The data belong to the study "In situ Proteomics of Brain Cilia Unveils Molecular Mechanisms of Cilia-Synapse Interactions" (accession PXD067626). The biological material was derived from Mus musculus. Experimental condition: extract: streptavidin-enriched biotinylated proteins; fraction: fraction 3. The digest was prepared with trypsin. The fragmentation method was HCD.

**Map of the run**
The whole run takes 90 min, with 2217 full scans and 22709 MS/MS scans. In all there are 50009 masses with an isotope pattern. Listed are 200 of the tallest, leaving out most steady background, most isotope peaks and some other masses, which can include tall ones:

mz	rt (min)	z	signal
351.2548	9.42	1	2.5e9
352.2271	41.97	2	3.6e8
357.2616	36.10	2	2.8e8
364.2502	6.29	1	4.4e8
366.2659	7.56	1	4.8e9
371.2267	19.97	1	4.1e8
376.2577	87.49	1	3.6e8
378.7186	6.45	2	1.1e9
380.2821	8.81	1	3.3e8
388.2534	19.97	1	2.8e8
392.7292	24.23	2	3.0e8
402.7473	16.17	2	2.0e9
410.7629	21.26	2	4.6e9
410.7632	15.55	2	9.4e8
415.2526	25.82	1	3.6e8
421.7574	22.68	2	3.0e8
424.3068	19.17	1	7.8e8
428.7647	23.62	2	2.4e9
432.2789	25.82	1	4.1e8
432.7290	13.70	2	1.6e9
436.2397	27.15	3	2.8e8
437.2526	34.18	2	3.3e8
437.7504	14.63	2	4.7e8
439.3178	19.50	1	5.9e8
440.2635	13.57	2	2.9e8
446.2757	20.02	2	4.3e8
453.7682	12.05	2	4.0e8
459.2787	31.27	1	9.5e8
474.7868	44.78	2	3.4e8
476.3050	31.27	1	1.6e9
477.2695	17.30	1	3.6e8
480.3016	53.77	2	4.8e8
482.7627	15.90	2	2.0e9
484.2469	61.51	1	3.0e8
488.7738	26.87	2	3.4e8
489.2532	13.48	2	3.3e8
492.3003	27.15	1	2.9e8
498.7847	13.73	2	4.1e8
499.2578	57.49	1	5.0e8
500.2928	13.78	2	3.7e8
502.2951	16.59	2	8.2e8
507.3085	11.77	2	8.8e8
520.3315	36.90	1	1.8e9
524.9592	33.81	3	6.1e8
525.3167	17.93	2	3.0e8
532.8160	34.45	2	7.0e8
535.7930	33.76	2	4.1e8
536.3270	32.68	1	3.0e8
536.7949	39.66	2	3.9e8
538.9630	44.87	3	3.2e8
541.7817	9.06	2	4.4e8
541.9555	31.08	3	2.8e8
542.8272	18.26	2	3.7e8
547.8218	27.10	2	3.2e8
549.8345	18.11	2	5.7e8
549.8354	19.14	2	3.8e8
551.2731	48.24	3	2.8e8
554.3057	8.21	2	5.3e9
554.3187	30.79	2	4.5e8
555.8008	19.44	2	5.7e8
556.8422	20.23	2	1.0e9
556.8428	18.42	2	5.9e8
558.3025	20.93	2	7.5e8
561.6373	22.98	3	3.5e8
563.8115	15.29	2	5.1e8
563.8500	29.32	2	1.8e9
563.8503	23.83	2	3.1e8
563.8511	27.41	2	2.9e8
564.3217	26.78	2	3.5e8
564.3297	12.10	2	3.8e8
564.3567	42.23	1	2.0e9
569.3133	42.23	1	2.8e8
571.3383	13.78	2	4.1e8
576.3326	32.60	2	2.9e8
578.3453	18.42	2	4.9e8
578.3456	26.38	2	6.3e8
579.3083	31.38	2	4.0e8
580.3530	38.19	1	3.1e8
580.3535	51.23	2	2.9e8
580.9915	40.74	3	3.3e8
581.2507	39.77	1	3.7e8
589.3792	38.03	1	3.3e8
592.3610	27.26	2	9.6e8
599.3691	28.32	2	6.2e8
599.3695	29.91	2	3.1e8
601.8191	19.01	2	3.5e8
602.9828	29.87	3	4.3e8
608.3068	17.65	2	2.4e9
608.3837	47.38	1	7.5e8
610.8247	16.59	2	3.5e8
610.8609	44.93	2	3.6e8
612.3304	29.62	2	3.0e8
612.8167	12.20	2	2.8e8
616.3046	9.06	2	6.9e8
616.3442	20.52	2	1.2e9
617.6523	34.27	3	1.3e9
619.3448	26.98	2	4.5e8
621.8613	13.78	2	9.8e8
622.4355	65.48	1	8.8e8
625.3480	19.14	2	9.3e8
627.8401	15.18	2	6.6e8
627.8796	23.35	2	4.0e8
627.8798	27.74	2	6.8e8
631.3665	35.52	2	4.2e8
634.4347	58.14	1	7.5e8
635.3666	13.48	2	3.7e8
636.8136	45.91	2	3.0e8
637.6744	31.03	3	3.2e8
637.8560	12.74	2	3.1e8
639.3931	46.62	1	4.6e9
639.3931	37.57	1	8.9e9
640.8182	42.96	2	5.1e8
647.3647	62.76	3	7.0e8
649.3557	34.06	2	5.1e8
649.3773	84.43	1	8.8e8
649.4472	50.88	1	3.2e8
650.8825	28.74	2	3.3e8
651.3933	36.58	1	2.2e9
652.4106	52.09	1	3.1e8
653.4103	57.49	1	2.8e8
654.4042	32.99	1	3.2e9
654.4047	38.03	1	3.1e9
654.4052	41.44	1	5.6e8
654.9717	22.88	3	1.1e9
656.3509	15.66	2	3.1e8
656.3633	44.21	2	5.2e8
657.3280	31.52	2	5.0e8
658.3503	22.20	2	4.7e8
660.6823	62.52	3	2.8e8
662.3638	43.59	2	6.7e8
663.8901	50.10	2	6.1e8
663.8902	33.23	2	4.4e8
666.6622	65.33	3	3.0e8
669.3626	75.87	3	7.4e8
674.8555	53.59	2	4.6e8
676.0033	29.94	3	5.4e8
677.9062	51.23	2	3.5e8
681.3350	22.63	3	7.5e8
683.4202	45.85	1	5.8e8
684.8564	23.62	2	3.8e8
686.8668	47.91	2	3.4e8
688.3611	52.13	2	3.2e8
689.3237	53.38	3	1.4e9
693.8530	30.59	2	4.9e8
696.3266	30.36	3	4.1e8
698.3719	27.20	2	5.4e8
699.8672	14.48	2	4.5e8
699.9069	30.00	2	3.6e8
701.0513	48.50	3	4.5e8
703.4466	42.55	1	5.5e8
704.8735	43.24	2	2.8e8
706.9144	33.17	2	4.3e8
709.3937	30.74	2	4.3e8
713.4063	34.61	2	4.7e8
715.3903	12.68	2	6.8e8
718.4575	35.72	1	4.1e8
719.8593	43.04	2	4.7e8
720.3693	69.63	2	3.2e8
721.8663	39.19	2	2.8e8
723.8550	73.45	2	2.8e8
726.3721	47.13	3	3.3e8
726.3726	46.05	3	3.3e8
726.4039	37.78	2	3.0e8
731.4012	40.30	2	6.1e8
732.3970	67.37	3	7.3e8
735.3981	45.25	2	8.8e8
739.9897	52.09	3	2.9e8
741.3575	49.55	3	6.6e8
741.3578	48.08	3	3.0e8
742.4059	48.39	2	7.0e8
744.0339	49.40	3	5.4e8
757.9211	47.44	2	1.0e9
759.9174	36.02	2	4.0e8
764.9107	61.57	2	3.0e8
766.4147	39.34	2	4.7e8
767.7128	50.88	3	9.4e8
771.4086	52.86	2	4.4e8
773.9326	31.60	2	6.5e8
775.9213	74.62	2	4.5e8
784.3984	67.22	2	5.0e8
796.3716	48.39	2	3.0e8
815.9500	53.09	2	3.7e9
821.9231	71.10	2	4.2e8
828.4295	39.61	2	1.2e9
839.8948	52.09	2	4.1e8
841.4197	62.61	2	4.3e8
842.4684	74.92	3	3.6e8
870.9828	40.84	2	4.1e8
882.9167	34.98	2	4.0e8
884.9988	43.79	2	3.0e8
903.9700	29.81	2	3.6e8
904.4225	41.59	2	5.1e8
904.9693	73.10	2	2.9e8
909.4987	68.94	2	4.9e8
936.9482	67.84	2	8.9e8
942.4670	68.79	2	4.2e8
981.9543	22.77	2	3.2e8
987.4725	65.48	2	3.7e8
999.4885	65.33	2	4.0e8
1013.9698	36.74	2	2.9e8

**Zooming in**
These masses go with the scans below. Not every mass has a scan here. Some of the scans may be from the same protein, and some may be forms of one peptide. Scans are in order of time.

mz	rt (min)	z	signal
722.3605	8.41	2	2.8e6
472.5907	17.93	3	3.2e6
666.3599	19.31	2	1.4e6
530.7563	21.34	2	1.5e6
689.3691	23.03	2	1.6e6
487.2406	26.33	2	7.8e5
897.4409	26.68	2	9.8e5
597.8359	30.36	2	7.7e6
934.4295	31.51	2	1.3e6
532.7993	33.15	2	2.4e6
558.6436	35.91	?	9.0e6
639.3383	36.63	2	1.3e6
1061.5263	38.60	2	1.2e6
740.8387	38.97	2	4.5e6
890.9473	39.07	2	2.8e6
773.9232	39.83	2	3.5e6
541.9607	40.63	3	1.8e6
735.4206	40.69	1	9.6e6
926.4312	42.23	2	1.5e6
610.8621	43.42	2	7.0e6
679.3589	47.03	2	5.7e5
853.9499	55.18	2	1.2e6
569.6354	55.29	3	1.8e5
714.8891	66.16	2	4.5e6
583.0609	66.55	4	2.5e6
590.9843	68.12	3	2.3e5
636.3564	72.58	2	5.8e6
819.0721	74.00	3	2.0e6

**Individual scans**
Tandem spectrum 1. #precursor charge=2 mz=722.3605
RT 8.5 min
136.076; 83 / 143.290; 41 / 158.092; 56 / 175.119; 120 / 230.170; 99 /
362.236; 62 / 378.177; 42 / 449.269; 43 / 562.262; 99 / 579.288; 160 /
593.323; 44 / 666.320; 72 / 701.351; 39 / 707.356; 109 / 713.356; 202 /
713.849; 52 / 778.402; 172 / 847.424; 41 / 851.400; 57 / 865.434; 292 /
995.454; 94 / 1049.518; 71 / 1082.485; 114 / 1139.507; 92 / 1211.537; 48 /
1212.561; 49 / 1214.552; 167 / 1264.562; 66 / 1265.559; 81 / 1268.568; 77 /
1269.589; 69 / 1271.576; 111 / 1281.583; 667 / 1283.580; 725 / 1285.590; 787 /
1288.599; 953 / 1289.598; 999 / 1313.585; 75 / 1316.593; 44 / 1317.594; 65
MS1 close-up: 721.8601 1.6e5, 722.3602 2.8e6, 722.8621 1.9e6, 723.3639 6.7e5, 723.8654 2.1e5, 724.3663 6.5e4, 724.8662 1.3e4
Identified fragments: 175.119 [y1], 579.288 [y5], 666.320 [y6], 851.400 [y8], 995.454 [y10], 1082.485 [y11], 362.236 [b1], 449.269 [b2], 593.323 [b4], 778.402 [b6], 865.434 [b7], 1049.518 [b9], 158.092 [y1-NH3], 378.177 [y3-NH3], 562.262 [y5-NH3], 847.424 [b7-H2O], 713.356 [p-H2O^2], 713.849 [p-NH3^2], 136.076 [Imm-Y]
Rank 1: [TMTpro]-GSGSGQSPSYGR
Probability correct: 0.99

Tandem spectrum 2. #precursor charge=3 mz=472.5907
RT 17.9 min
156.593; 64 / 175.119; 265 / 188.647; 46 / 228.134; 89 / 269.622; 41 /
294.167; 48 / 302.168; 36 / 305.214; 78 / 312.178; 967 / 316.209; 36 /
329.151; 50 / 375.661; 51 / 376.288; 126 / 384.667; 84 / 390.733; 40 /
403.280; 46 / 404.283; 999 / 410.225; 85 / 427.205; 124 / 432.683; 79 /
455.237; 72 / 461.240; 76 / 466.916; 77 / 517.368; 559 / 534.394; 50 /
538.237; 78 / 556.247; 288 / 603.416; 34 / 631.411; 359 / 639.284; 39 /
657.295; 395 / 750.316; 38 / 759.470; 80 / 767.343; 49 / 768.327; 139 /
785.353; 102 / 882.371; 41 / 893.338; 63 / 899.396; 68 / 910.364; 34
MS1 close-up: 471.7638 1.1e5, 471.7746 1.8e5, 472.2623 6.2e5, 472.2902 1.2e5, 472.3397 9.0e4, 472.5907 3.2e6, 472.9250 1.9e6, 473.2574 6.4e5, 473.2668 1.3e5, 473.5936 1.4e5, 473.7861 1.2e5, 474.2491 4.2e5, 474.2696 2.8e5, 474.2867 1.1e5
Identified fragments: 175.119 [y1], 312.178 [y2], 156.593 [y2^2], 427.205 [y3], 556.247 [y4], 657.295 [y5], 329.151 [y5^2], 785.353 [y6], 899.396 [y7], 404.283 [b1], 517.368 [b2], 631.411 [b3], 759.470 [b4], 294.167 [y2-H2O], 538.237 [y4-H2O], 269.622 [y4-H2O^2], 639.284 [y5-H2O], 767.343 [y6-H2O], 768.327 [y6-NH3], 384.667 [y6-NH3^2], 882.371 [y7-NH3], 376.288 [a1], 603.416 [a3], 466.916 [p-NH3^3], 228.134 [int LN], 305.214 [whole tag]
Rank 1: [TMTpro]-VLNQTEDHR
Probability correct: 0.99

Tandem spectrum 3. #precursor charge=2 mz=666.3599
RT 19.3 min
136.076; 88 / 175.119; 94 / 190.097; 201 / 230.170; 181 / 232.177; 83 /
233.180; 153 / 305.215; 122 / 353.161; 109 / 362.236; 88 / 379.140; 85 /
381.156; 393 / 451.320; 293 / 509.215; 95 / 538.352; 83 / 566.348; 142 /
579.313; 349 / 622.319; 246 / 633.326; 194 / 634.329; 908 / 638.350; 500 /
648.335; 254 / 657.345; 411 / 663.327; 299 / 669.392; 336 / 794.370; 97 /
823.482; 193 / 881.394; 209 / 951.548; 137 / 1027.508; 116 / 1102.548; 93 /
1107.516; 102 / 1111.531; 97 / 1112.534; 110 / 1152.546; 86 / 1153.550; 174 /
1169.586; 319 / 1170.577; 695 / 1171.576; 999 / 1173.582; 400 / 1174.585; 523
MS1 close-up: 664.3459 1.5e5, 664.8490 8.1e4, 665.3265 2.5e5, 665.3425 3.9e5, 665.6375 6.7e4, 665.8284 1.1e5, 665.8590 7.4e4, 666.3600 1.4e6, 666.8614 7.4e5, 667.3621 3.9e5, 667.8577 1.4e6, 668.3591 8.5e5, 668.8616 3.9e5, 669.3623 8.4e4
Identified fragments: 451.320 [y1], 538.352 [y2], 669.392 [y3], 362.236 [b1], 663.327 [b4], 794.370 [b5], 881.394 [b6], 305.215 [whole tag]
Rank 1: [TMTpro]-GEGDMSK[TMTpro]
Probability correct: 0.95

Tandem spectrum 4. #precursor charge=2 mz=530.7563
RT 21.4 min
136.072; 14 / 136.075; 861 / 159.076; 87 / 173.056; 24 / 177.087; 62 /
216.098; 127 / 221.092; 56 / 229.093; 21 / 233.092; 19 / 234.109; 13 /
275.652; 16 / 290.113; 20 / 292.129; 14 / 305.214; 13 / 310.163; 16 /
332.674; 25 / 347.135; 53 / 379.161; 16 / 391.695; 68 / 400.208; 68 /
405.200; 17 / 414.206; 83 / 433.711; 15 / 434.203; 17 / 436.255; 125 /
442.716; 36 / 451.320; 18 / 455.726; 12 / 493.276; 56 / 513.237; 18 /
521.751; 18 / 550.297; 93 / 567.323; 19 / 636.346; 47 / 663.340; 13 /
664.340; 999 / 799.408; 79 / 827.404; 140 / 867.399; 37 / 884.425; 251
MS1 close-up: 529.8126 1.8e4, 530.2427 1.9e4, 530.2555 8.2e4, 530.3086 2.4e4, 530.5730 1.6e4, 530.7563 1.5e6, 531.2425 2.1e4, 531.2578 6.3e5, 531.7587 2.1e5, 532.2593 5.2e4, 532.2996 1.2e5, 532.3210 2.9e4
Identified fragments: 177.087 [y2], 234.109 [y3], 436.255 [b1], 493.276 [b2], 550.297 [b3], 664.340 [b4], 827.404 [b5], 884.425 [b6], 159.076 [y2-H2O], 216.098 [y3-H2O], 379.161 [y4-H2O], 867.399 [b6-NH3], 636.346 [a4], 799.408 [a5], 521.751 [p-H2O^2], 221.092 [int YG], 229.093 [int GGN], 292.129 [int YGA], 136.075 [Imm-Y], 305.214 [whole tag]
Rank 1: [TMTpro]-MGGNYGAS
Probability correct: 0.99

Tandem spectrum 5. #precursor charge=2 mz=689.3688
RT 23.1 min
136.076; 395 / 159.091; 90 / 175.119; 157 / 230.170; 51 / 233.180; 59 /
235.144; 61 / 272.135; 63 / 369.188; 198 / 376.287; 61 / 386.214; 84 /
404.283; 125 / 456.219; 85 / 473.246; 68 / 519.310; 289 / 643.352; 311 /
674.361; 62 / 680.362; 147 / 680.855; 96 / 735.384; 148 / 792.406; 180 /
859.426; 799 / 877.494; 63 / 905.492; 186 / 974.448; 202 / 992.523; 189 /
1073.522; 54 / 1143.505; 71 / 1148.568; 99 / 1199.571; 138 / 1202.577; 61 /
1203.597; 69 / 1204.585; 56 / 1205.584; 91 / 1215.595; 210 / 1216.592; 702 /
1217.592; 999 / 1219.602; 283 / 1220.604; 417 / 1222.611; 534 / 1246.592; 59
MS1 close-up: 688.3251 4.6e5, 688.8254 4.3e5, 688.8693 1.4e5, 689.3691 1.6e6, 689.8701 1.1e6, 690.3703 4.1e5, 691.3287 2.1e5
Identified fragments: 175.119 [y1], 386.214 [y3], 473.246 [y4], 643.352 [y6], 859.426 [y8], 974.448 [y9], 404.283 [b1], 519.310 [b2], 735.384 [b4], 792.406 [b5], 905.492 [b6], 992.523 [b7], 272.135 [y2-NH3], 369.188 [y3-NH3], 456.219 [y4-NH3], 376.287 [a1], 877.494 [a6], 680.362 [p-H2O^2], 680.855 [p-NH3^2]
Rank 1: [TMTpro]-VDSEGISPNR
Probability correct: 0.99

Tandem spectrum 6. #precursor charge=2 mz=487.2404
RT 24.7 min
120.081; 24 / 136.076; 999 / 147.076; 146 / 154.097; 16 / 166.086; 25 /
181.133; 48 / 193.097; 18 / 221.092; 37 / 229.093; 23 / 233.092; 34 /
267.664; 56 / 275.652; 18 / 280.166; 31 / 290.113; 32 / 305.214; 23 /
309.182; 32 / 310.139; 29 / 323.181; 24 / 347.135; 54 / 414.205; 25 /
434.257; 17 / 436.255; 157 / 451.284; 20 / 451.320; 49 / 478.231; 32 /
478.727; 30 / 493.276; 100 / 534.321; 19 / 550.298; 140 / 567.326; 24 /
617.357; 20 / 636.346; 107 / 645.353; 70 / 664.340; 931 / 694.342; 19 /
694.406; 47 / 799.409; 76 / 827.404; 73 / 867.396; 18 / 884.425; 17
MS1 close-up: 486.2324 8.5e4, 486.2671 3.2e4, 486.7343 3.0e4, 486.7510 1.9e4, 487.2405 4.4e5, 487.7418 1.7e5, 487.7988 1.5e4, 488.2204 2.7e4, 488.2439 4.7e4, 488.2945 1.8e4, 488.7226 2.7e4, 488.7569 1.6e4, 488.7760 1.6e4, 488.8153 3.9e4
Relative to scan 4, the neutral mass is about 87.03 Da lighter. Recurring here: that scan's b1, b2, b3, b4, b5 and b6. Moved by the same mass: that scan's y3 to 147.076 (y2 here).
Identified fragments: 147.076 [y2], 310.139 [y3], 436.255 [b1], 493.276 [b2], 550.298 [b3], 664.340 [b4], 827.404 [b5], 884.425 [b6], 867.396 [b6-NH3], 636.346 [a4], 799.409 [a5], 478.231 [p-H2O^2], 478.727 [p-NH3^2], 193.097 [int YG-CO], 221.092 [int YG], 229.093 [int GGN], 136.076 [Imm-Y], 305.214 [whole tag]
Rank 1: [TMTpro]-MGGNYGA
Probability correct: 0.99

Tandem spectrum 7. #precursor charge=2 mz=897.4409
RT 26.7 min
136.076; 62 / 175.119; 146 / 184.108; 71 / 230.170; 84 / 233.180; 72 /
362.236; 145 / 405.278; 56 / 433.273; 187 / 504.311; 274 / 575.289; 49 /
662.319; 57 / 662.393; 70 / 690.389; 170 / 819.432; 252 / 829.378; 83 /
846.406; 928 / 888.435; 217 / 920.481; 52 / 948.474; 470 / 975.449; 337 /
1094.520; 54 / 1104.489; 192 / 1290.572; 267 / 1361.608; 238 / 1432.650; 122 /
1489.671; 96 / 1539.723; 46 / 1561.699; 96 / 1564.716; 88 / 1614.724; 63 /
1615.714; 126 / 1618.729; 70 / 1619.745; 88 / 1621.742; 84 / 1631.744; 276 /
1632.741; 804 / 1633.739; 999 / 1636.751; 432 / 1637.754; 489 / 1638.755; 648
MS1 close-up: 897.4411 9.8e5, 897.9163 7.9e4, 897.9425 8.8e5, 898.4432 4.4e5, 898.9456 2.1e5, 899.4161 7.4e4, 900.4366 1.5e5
Identified fragments: 175.119 [y1], 575.289 [y6], 662.319 [y7], 846.406 [y9], 975.449 [y10], 1104.489 [y11], 1290.572 [y12], 1361.608 [y13], 1432.650 [y14], 362.236 [b1], 433.273 [b2], 504.311 [b3], 690.389 [b4], 819.432 [b5], 948.474 [b6], 829.378 [y9-NH3], 405.278 [a2], 662.393 [a4], 920.481 [a6], 888.435 [p-H2O^2]
Rank 1: [TMTpro]-GAAWEEPSSGNGTAR
Probability correct: 0.99

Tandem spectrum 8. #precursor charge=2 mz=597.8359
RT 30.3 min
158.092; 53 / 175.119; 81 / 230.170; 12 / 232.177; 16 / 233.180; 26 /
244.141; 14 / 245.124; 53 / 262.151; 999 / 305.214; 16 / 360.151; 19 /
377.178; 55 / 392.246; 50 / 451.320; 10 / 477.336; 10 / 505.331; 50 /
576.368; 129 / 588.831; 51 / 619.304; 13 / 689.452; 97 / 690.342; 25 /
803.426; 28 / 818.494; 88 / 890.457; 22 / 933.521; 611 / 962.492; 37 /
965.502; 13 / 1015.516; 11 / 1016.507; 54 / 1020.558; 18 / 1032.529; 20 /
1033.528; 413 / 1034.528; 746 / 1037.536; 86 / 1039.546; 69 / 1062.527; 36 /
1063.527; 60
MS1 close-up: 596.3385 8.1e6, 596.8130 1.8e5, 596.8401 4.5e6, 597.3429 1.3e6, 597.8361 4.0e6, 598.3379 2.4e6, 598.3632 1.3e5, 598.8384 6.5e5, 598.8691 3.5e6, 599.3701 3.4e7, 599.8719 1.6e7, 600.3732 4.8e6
Identified fragments: 175.119 [y1], 262.151 [y2], 377.178 [y3], 619.304 [y5], 690.342 [y6], 803.426 [y7], 392.246 [b1], 505.331 [b2], 576.368 [b3], 689.452 [b4], 818.494 [b5], 933.521 [b6], 1020.558 [b7], 158.092 [y1-NH3], 244.141 [y2-H2O], 245.124 [y2-NH3], 360.151 [y3-NH3], 477.336 [a2], 588.831 [p-H2O^2], 305.214 [whole tag]
Rank 1: [TMTpro]-SLAIEDSR
Probability correct: 0.99

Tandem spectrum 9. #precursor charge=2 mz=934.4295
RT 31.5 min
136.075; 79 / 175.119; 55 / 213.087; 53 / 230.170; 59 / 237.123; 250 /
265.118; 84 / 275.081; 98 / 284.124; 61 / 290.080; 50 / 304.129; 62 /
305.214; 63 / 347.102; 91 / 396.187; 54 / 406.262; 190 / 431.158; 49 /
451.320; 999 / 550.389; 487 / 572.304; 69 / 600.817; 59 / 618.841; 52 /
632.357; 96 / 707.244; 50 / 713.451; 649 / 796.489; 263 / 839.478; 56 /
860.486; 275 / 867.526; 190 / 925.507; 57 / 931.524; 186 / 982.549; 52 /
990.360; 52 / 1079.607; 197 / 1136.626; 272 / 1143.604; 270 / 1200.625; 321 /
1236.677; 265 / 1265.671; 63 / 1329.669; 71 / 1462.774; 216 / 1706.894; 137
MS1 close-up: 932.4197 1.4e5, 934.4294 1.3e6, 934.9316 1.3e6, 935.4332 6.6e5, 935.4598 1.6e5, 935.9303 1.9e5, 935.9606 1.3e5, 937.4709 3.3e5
Identified fragments: 451.320 [y1], 550.389 [y2], 713.451 [y3], 860.486 [y4], 931.524 [y5], 1143.604 [y7], 572.304 [y7^2], 1200.625 [y8], 600.817 [y8^2], 1329.669 [y9], 265.118 [b2], 796.489 [y4-CH4SO], 867.526 [y5-CH4SO], 982.549 [y6-CH4SO], 1079.607 [y7-CH4SO], 1136.626 [y8-CH4SO], 1265.671 [y9-CH4SO], 304.129 [b3-H2O], 707.244 [b7-H2O], 990.360 [b10-H2O], 237.123 [a2], 213.087 [int PD], 275.081 [int GGC[Carbamidomethyl]], 284.124 [int EGP], 290.080 [int C[Carbamidomethyl]E], 347.102 [int GC[Carbamidomethyl]E], 431.158 [int PDAM[Oxidation]], 136.075 [Imm-Y], 305.214 [whole tag]
Rank 1: TYGGC[Carbamidomethyl]EGPDAM[Oxidation]YVK[TMTpro]
Probability correct: 0.99

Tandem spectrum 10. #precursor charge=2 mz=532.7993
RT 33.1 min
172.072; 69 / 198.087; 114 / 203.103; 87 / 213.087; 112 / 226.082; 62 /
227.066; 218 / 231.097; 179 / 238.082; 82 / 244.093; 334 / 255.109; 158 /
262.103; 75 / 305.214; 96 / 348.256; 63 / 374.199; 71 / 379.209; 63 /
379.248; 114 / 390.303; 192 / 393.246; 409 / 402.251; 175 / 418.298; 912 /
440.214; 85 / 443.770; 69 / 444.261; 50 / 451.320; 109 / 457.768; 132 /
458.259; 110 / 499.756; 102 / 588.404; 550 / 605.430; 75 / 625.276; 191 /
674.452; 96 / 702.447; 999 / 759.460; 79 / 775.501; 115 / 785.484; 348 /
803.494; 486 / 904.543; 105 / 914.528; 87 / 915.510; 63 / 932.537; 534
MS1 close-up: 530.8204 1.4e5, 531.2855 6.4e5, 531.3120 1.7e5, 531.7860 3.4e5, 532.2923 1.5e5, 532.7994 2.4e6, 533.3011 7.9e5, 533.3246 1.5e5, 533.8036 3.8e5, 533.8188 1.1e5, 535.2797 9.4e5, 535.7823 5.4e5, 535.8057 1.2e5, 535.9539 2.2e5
Identified fragments: 262.103 [y2], 418.298 [b1], 588.404 [b3], 702.447 [b4], 803.494 [b5], 932.537 [b6], 244.093 [y2-H2O], 785.484 [b5-H2O], 914.528 [b6-H2O], 915.510 [b6-NH3], 390.303 [a1], 674.452 [a4], 775.501 [a5], 904.543 [a6], 172.072 [int GN], 203.103 [int TE-CO], 213.087 [int TE-H2O], 231.097 [int TE], 305.214 [whole tag]
Rank 1: [TMTpro]-IIGNTEN
Probability correct: 0.95

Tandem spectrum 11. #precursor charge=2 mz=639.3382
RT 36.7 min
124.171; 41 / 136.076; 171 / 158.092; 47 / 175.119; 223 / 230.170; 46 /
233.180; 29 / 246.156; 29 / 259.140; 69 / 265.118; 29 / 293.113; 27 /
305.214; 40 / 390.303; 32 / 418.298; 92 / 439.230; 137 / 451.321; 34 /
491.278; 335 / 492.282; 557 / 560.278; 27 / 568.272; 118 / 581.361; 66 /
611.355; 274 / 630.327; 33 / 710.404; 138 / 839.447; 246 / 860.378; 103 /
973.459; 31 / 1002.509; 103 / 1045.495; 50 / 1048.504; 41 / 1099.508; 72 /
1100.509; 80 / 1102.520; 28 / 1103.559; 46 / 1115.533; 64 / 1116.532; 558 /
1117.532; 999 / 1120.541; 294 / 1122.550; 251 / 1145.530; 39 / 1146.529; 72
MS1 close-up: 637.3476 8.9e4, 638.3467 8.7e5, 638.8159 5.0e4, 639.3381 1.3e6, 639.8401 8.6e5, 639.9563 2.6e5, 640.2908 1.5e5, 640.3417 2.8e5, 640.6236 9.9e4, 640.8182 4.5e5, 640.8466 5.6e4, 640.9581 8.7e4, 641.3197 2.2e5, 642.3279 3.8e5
Identified fragments: 175.119 [y1], 439.230 [y3], 568.272 [y4], 860.378 [y6], 418.298 [b1], 581.361 [b2], 710.404 [b3], 839.447 [b4], 1002.509 [b5], 1103.559 [b6], 158.092 [y1-NH3], 259.140 [y2-NH3], 390.303 [a1], 630.327 [p-H2O^2], 136.076 [Imm-Y], 305.214 [whole tag]
Rank 1: [TMTpro]-LYEEYTR
Probability correct: 0.99

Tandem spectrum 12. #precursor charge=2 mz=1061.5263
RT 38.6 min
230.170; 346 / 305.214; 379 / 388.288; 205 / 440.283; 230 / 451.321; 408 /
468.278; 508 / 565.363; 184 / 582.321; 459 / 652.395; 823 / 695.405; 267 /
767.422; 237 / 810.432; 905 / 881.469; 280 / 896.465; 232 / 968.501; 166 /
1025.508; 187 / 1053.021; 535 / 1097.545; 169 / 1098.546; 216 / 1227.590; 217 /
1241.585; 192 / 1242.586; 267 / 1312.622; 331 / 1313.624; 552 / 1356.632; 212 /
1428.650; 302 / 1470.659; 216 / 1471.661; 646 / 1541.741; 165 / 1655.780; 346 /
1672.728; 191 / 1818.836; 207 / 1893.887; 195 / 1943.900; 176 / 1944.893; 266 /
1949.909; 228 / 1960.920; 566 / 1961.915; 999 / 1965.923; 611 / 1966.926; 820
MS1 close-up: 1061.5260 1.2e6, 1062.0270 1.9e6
Identified fragments: 451.321 [y1], 565.363 [y2], 652.395 [y3], 767.422 [y4], 896.465 [y5], 1025.508 [y6], 1241.585 [y8], 1312.622 [y9], 468.278 [b1], 582.321 [b2], 695.405 [b3], 810.432 [b4], 881.469 [b5], 968.501 [b6], 1097.545 [b7], 1470.659 [b10], 440.283 [a1], 1053.021 [p-NH3^2], 305.214 [whole tag], 1098.546 [b7 13C], 1242.586 [y8 13C]
Rank 1: [TMTpro]-YNLDASEEEDSNK[TMTpro]
Probability correct: 0.99

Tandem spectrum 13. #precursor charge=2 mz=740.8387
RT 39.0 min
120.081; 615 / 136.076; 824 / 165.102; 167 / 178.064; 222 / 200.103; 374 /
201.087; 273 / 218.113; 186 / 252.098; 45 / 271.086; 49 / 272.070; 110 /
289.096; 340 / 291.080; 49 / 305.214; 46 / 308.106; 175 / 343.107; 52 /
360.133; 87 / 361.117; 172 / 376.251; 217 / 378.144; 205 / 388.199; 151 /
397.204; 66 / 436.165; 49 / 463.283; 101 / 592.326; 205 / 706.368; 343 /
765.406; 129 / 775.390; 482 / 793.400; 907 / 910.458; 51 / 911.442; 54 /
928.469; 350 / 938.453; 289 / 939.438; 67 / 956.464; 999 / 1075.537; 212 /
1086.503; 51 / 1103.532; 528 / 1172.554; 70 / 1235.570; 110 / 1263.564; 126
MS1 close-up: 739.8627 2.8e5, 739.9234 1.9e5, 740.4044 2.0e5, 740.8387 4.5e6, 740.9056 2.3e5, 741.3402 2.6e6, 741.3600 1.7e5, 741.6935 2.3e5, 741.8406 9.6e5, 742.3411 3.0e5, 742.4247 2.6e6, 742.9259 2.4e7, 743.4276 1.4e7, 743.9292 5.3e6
Identified fragments: 218.113 [y2], 378.144 [y3], 376.251 [b1], 463.283 [b2], 592.326 [b3], 706.368 [b4], 793.400 [b5], 956.464 [b6], 1103.532 [b7], 1263.564 [b8], 200.103 [y2-H2O], 201.087 [y2-NH3], 360.133 [y3-H2O], 361.117 [y3-NH3], 775.390 [b5-H2O], 938.453 [b6-H2O], 939.438 [b6-NH3], 1086.503 [b7-NH3], 765.406 [a5], 928.469 [a6], 1075.537 [a7], 1235.570 [a8], 289.096 [int C[Carbamidomethyl]Q], 308.106 [int FC[Carbamidomethyl]], 436.165 [int FC[Carbamidomethyl]Q], 120.081 [Imm-F], 136.076 [Imm-Y], 305.214 [whole tag]
Rank 1: [TMTpro]-ASENSYFC[Carbamidomethyl]QA
Probability correct: 0.99

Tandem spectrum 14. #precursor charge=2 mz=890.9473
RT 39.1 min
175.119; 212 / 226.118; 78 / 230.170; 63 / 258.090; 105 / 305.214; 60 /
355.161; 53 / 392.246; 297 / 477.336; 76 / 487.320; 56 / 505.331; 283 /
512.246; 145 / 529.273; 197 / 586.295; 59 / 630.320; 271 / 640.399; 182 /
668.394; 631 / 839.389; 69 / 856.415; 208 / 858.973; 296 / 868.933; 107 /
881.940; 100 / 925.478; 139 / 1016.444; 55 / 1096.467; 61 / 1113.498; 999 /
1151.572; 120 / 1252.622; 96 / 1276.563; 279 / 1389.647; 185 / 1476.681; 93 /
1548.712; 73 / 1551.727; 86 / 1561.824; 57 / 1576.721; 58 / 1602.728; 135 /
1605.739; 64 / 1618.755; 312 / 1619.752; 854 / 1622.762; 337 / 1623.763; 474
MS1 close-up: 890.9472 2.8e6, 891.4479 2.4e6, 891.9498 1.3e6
Identified fragments: 175.119 [y1], 529.273 [y4], 630.320 [y5], 856.415 [y7], 1016.444 [y8], 1113.498 [y9], 1276.563 [y10], 1389.647 [y11], 392.246 [b1], 505.331 [b2], 668.394 [b3], 925.478 [b5], 1151.572 [b7], 1252.622 [b8], 512.246 [y4-NH3], 839.389 [y7-NH3], 1096.467 [y9-NH3], 487.320 [b2-H2O], 477.336 [a2], 640.399 [a3], 881.940 [p-H2O^2], 226.118 [int PQ], 258.090 [int PC[Carbamidomethyl]], 355.161 [int PQE], 305.214 [whole tag]
Rank 1: [TMTpro]-SLYPC[Carbamidomethyl]PETPQER
Probability correct: 0.99

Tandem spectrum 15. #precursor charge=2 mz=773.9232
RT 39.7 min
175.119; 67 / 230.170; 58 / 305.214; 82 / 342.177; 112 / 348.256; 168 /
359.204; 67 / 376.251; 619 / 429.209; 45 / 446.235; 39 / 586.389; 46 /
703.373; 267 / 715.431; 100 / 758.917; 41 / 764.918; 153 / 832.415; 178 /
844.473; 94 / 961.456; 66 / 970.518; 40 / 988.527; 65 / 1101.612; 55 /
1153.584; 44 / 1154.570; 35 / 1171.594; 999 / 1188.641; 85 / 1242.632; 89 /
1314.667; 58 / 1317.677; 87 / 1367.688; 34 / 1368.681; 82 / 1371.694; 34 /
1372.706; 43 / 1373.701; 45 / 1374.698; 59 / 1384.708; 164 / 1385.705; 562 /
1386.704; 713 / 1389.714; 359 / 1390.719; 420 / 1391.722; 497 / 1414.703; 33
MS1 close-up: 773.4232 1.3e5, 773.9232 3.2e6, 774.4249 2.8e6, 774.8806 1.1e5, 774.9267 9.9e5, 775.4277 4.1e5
Identified fragments: 175.119 [y1], 359.204 [y3], 446.235 [y4], 703.373 [y7], 832.415 [y8], 961.456 [y9], 1171.594 [y11], 376.251 [b1], 586.389 [b3], 715.431 [b4], 844.473 [b5], 988.527 [b7], 1101.612 [b8], 1188.641 [b9], 342.177 [y3-NH3], 429.209 [y4-NH3], 1153.584 [y11-H2O], 1154.570 [y11-NH3], 970.518 [b7-H2O], 348.256 [a1], 764.918 [p-H2O^2], 305.214 [whole tag]
Rank 1: [TMTpro]-APLEEGSLSPSR
Probability correct: 0.99

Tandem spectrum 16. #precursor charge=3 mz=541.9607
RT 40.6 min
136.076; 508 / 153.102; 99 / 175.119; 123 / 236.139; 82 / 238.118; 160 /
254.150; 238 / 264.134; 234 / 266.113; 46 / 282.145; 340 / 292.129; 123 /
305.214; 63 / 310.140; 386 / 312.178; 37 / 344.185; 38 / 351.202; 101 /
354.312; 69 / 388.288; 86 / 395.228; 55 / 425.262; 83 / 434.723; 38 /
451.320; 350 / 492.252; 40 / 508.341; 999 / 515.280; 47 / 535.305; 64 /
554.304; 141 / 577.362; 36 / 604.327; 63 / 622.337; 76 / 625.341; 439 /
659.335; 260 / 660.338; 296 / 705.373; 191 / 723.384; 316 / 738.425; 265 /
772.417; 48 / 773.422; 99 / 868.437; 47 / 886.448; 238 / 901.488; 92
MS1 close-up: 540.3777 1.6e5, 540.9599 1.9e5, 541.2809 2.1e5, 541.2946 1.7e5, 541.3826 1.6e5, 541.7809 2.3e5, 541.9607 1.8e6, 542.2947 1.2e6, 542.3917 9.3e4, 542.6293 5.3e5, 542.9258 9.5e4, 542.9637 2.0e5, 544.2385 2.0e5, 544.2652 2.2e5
Identified fragments: 175.119 [y1], 312.178 [y2], 425.262 [y3], 554.304 [y4], 625.341 [y5], 738.425 [y6], 901.488 [y7], 535.305 [b2], 622.337 [b3], 723.384 [b4], 886.448 [b5], 604.327 [b3-H2O], 705.373 [b4-H2O], 868.437 [b5-H2O], 136.076 [Imm-Y], 305.214 [whole tag]
Rank 1: [TMTpro]-TESTYLAEIHR
Probability correct: 0.99

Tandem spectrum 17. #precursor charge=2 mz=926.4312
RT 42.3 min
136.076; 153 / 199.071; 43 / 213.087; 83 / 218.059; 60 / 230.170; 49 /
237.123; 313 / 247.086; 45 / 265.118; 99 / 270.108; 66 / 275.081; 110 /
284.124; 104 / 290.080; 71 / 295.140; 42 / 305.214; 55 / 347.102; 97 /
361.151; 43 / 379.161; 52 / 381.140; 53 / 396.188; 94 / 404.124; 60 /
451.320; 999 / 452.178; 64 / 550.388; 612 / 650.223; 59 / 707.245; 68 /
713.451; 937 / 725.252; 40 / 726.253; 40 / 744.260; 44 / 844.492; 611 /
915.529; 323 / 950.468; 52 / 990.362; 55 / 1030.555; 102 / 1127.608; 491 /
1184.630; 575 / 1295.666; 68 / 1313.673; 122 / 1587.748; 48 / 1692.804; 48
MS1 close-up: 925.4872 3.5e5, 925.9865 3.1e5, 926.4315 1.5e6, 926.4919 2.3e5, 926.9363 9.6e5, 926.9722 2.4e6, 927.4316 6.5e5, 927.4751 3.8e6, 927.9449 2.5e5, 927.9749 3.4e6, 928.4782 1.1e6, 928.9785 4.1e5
Against scan 9, this peptide measures about 16.00 Da lighter. Shared peaks include that scan's b2, y1, y2 and y3. Shifted by that mass: that scan's y4 to 844.492, y5 to 915.529, y7 to 1127.608, y8 to 1184.630, y9 to 1313.673.
Identified fragments: 451.320 [y1], 550.388 [y2], 713.451 [y3], 844.492 [y4], 915.529 [y5], 1030.555 [y6], 1127.608 [y7], 1184.630 [y8], 1313.673 [y9], 1587.748 [y12], 265.118 [b2], 379.161 [b4], 725.252 [b7], 1295.666 [y9-H2O], 361.151 [b4-H2O], 650.223 [b6-H2O], 707.245 [b7-H2O], 990.362 [b10-H2O], 237.123 [a2], 213.087 [int PD], 218.059 [int GC[Carbamidomethyl]], 270.108 [int GPD], 275.081 [int GGC[Carbamidomethyl]], 284.124 [int EGP], 290.080 [int C[Carbamidomethyl]E], 347.102 [int GC[Carbamidomethyl]E], 404.124 [int GGC[Carbamidomethyl]E], 136.076 [Imm-Y], 305.214 [whole tag]
Rank 1: TYGGC[Carbamidomethyl]EGPDAMYVK[TMTpro]
Probability correct: 0.99

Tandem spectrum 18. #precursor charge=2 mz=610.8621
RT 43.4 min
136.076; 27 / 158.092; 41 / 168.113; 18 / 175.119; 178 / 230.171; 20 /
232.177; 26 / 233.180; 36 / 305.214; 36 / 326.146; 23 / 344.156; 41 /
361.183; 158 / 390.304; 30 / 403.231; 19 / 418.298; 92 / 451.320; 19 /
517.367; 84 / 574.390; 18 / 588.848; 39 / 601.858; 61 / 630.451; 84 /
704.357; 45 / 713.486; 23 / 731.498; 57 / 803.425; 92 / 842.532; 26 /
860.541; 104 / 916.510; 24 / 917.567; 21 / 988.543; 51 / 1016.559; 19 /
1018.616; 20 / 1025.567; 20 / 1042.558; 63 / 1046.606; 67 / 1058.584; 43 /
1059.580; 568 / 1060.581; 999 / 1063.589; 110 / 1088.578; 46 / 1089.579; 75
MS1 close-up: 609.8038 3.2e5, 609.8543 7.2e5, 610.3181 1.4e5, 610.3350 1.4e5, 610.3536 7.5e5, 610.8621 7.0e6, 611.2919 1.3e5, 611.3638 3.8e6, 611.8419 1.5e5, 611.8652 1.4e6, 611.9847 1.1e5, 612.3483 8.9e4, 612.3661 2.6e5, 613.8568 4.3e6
Identified fragments: 175.119 [y1], 361.183 [y3], 704.357 [y6], 803.425 [y7], 418.298 [b1], 517.367 [b2], 630.451 [b3], 731.498 [b4], 860.541 [b5], 917.567 [b6], 1046.606 [b7], 158.092 [y1-NH3], 344.156 [y3-NH3], 713.486 [b4-H2O], 842.532 [b5-H2O], 390.304 [a1], 1018.616 [a7], 601.858 [p-H2O^2], 305.214 [whole tag]
Rank 1: [TMTpro]-LVLTEGER
Probability correct: 0.99

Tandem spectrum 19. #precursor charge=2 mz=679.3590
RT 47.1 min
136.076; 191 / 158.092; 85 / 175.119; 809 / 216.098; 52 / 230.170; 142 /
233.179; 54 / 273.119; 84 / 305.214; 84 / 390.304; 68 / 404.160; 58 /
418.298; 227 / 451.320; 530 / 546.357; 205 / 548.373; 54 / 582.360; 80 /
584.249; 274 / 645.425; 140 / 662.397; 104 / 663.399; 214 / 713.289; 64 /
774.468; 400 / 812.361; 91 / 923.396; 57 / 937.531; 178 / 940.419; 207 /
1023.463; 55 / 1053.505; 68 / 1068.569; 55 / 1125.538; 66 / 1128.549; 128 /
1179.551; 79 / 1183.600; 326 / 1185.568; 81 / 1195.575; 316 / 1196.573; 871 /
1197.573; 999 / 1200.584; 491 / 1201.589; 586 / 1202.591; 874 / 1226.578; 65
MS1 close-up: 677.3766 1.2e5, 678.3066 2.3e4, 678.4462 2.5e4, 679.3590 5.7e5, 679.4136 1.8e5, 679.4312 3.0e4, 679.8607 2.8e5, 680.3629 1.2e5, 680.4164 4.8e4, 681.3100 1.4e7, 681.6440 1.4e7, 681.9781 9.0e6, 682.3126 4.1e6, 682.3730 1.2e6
Identified fragments: 175.119 [y1], 584.249 [y4], 713.289 [y5], 812.361 [y6], 940.419 [y7], 418.298 [b1], 546.357 [b2], 645.425 [b3], 774.468 [b4], 937.531 [b5], 1068.569 [b6], 1183.600 [b7], 158.092 [y1-NH3], 273.119 [y2-NH3], 404.160 [y3-NH3], 923.396 [y7-NH3], 390.304 [a1], 136.076 [Imm-Y], 305.214 [whole tag]
Rank 1: [TMTpro]-IQVEYMDR
Probability correct: 0.99

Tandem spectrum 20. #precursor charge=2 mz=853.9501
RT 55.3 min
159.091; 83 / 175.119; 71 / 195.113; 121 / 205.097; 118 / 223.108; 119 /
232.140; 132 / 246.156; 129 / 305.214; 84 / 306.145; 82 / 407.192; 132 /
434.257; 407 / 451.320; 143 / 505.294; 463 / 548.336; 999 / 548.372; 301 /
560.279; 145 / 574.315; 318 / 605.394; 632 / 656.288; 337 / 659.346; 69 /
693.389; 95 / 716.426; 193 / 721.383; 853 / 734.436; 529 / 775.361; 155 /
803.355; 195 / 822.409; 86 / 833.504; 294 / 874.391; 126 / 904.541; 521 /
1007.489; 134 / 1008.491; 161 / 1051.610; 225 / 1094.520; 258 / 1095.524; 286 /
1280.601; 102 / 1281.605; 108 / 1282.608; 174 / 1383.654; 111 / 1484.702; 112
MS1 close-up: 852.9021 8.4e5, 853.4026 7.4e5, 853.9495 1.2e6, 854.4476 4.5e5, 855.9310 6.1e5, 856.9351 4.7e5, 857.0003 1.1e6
Identified fragments: 451.320 [y1], 548.372 [y2], 605.394 [y3], 734.436 [y4], 833.504 [y5], 904.541 [y6], 1051.610 [y7], 434.257 [b1], 505.294 [b2], 656.288 [b3], 803.355 [b4], 874.391 [b5], 716.426 [y4-H2O], 775.361 [a4], 305.214 [whole tag]
Rank 1: [TMTpro]-EAC[Trioxidation]FAVEGPK[TMTpro]
Probability correct: 0.90

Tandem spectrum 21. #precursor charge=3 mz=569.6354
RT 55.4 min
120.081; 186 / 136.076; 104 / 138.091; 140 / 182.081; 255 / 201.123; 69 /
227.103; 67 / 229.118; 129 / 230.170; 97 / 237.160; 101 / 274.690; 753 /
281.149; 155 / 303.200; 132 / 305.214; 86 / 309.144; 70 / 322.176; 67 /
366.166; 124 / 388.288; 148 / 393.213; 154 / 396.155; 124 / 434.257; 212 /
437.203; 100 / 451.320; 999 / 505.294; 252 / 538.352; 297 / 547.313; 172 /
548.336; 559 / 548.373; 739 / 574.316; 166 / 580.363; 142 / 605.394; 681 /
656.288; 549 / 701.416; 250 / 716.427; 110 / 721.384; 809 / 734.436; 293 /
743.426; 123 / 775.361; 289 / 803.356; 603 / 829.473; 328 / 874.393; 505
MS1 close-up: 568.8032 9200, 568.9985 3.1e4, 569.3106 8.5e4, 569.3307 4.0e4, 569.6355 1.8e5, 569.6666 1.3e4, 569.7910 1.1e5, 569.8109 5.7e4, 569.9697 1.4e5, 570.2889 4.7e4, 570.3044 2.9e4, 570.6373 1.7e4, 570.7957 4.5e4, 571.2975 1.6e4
The same neutral mass as scan 20, in a different charge state and at about the same time. The peaks in common include scan 20's b2, b3, b4, b5, y1, y2, y3 and y4.
Identified fragments: 451.320 [y1], 548.373 [y2], 274.690 [y2^2], 605.394 [y3], 303.200 [y3^2], 734.436 [y4], 434.257 [b1], 505.294 [b2], 656.288 [b3], 803.356 [b4], 874.393 [b5], 716.427 [y4-H2O], 775.361 [a4], 201.123 [int VE-CO], 229.118 [int VE], 120.081 [Imm-F], 305.214 [whole tag]
Rank 1: [TMTpro]-EAC[Trioxidation]FAVEGPK[TMTpro]
Probability correct: 0.90

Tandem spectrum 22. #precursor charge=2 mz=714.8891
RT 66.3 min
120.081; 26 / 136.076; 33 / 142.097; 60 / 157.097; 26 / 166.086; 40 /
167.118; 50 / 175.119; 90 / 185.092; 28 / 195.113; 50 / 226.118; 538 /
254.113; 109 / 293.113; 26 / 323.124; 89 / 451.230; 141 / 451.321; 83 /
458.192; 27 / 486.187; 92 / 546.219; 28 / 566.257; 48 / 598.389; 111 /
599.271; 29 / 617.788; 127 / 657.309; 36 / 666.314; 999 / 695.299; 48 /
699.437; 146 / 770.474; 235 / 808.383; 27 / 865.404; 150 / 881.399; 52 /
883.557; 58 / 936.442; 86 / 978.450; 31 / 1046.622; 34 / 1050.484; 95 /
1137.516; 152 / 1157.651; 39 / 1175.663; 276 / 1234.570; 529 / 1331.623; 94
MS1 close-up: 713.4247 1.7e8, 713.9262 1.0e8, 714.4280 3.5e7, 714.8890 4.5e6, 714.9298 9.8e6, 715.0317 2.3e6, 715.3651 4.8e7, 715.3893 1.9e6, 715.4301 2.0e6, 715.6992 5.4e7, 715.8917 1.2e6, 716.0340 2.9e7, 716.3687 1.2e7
Identified fragments: 451.321 [y1], 598.389 [y2], 699.437 [y3], 770.474 [y4], 883.557 [y5], 546.219 [b4], 120.081 [Imm-F]
Rank 1: [Acetyl]-M[Oxidation]ENILATFK[TMTpro]
Probability correct: 0.75

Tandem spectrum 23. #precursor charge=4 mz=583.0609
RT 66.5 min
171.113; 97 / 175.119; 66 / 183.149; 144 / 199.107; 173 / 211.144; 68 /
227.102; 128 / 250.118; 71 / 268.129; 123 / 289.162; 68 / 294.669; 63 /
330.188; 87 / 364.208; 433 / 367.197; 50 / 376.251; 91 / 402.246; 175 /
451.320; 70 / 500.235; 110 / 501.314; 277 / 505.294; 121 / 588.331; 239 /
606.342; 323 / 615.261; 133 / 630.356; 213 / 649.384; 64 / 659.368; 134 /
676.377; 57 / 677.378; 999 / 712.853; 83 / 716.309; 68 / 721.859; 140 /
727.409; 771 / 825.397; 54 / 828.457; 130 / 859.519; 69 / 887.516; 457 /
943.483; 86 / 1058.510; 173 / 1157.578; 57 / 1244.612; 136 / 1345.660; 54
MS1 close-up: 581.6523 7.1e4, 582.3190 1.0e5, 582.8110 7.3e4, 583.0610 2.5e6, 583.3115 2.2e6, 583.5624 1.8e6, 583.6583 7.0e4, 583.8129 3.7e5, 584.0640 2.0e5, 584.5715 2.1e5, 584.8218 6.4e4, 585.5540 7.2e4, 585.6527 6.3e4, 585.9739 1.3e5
Identified fragments: 175.119 [y1], 289.162 [y2], 402.246 [y3], 501.314 [y4], 630.356 [y5], 727.409 [y6], 364.208 [y6^2], 828.457 [y7], 943.483 [y8], 1058.510 [y9], 1157.578 [y10], 1244.612 [y11], 1345.660 [y12], 721.859 [y13^2], 376.251 [b1], 505.294 [b2], 606.342 [b3], 677.378 [b4], 887.516 [b6], 712.853 [y13-H2O^2], 588.331 [b3-H2O], 659.368 [b4-H2O], 649.384 [a4], 859.519 [a6], 171.113 [int PT-CO], 183.149 [int PL-CO], 199.107 [int PT], 211.144 [int PL], 227.102 [int PE], 500.235 [int PTSVD], 615.261 [int PTSVDD]
Rank 1: [TMTpro]-AETAPLPTSVDDTPEVLNR
Probability correct: 0.99

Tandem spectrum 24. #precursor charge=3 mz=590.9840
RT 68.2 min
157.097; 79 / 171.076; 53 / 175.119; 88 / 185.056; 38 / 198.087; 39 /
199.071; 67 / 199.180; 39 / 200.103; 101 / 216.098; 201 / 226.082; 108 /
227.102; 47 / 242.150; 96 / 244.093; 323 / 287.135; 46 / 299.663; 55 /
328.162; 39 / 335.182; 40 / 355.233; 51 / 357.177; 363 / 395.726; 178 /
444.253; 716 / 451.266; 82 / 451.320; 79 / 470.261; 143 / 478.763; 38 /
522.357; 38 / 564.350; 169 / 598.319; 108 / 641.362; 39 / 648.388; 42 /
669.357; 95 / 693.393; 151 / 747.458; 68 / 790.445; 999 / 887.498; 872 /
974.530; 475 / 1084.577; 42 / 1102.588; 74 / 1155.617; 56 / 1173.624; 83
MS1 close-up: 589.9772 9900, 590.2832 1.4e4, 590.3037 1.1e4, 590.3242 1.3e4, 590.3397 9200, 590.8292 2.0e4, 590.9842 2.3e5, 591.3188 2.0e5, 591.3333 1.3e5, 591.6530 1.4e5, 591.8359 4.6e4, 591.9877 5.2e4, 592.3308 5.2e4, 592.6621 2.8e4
Identified fragments: 175.119 [y1], 451.266 [y3], 564.350 [y4], 693.393 [y5], 790.445 [y6], 395.726 [y6^2], 887.498 [y7], 444.253 [y7^2], 974.530 [y8], 1102.588 [y9], 1173.624 [y10], 244.093 [b2], 357.177 [b3], 470.261 [b4], 598.319 [b5], 669.357 [b6], 478.763 [y8-H2O^2], 1084.577 [y9-H2O], 1155.617 [y10-H2O], 226.082 [b2-H2O], 216.098 [a2], 641.362 [a6], 200.103 [int QA], 227.102 [int PE], 242.150 [int LQ], 287.135 [int AQS], 328.162 [int QAQ], 355.233 [int LLQ]
Rank 1: NELLQAQSPPELYLR
Probability correct: 0.99

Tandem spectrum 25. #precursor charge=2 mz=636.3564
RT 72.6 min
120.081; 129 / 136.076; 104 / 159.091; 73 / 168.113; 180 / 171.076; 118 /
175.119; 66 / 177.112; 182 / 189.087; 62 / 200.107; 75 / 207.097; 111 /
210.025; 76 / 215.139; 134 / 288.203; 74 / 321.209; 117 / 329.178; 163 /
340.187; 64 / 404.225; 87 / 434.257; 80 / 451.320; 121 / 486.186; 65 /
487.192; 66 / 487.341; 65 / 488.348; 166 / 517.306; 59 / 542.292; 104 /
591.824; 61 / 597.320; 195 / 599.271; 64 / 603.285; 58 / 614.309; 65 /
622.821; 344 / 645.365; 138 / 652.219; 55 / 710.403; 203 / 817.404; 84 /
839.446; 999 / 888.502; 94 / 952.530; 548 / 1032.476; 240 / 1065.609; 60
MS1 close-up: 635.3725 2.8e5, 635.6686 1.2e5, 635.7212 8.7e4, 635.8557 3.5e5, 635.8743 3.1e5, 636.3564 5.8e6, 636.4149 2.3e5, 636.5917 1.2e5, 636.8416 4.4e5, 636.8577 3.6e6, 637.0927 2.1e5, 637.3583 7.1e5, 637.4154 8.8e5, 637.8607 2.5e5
Identified fragments: 207.097 [y2], 434.257 [b1], 597.320 [b2], 710.403 [b3], 839.446 [b4], 952.530 [b5], 1065.609 [b6], 189.087 [y2-H2O], 215.139 [int IT], 136.076 [Imm-Y]
Rank 1: [TMTpro]-EYIEIITS
Probability correct: 0.99

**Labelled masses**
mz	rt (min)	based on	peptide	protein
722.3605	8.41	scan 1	[TMTpro]-GSGSGQSPSYGR	HRNR of Homo sapiens, a contaminant
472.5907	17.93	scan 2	[TMTpro]-VLNQTEDHR	Atp6v0a1
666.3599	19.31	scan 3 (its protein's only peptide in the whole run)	[TMTpro]-GEGDMSK[TMTpro]	Unc13a (rests on one peptide)
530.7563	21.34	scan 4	[TMTpro]-MGGNYGAS	Bcat1
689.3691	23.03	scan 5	[TMTpro]-VDSEGISPNR	Hsd17b4
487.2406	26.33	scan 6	[TMTpro]-MGGNYGA	Bcat1
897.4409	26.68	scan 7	[TMTpro]-GAAWEEPSSGNGTAR	Rcc2
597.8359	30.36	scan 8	[TMTpro]-SLAIEDSR	Hectd4
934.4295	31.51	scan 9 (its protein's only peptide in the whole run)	TYGGC[Carbamidomethyl]EGPDAM[Oxidation]YVK[TMTpro]	Eloc (rests on one peptide)
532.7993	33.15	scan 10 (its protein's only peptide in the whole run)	[TMTpro]-IIGNTEN	Psat1 (rests on one peptide)
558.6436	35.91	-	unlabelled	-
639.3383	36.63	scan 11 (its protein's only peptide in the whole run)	[TMTpro]-LYEEYTR	Pik3r1 (or a close relative) (rests on one peptide)
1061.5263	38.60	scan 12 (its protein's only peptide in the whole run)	[TMTpro]-YNLDASEEEDSNK[TMTpro]	Zranb2 (rests on one peptide)
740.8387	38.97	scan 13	[TMTpro]-ASENSYFC[Carbamidomethyl]QA	Hectd4
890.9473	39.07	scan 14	[TMTpro]-SLYPC[Carbamidomethyl]PETPQER	Atp6v0a1
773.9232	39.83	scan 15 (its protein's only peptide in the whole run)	[TMTpro]-APLEEGSLSPSR	Rftn2 (rests on one peptide)
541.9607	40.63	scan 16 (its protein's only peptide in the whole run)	[TMTpro]-TESTYLAEIHR	Gramd1b (rests on one peptide)
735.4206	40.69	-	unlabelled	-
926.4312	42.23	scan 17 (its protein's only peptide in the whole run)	TYGGC[Carbamidomethyl]EGPDAMYVK[TMTpro]	Eloc (rests on one peptide)
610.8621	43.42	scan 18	[TMTpro]-LVLTEGER	Hectd4
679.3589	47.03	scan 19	[TMTpro]-IQVEYMDR	Otub1
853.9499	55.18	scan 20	[TMTpro]-EAC[Trioxidation]FAVEGPK[TMTpro]	ALB of Bos taurus, a contaminant
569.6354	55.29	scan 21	[TMTpro]-EAC[Trioxidation]FAVEGPK[TMTpro]	ALB of Bos taurus, a contaminant
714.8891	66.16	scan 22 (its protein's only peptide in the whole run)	[Acetyl]-M[Oxidation]ENILATFK[TMTpro] (uncertain)	Arpc3, if the peptide is right (rests on one peptide)
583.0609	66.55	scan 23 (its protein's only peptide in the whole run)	[TMTpro]-AETAPLPTSVDDTPEVLNR	Cds2 (rests on one peptide)
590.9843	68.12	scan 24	NELLQAQSPPELYLR	Bag5
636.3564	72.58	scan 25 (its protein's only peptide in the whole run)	[TMTpro]-EYIEIITS	Brk1 (rests on one peptide)
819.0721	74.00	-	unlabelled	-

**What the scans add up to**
- Scans 2 and 14: 2 peptides of V-type proton ATPase 116 kDa subunit a 1 (Atp6v0a1, Q9Z1G4). These scans cover residues 250-261 and 278-286 of its 839 residues.
- Scans 4 and 6: 2 peptides of Branched-chain-amino-acid aminotransferase, cytosolic (Bcat1, P24288). These scans cover residues 223-230 of its 386 residues.
- Scans 8, 13 and 18: 3 peptides of HECT domain E3 ubiquitin protein ligase 4 (Hectd4, E9Q2E4). These scans cover residues 796-803, 1568-1575 and 4023-4032 of its 4418 residues.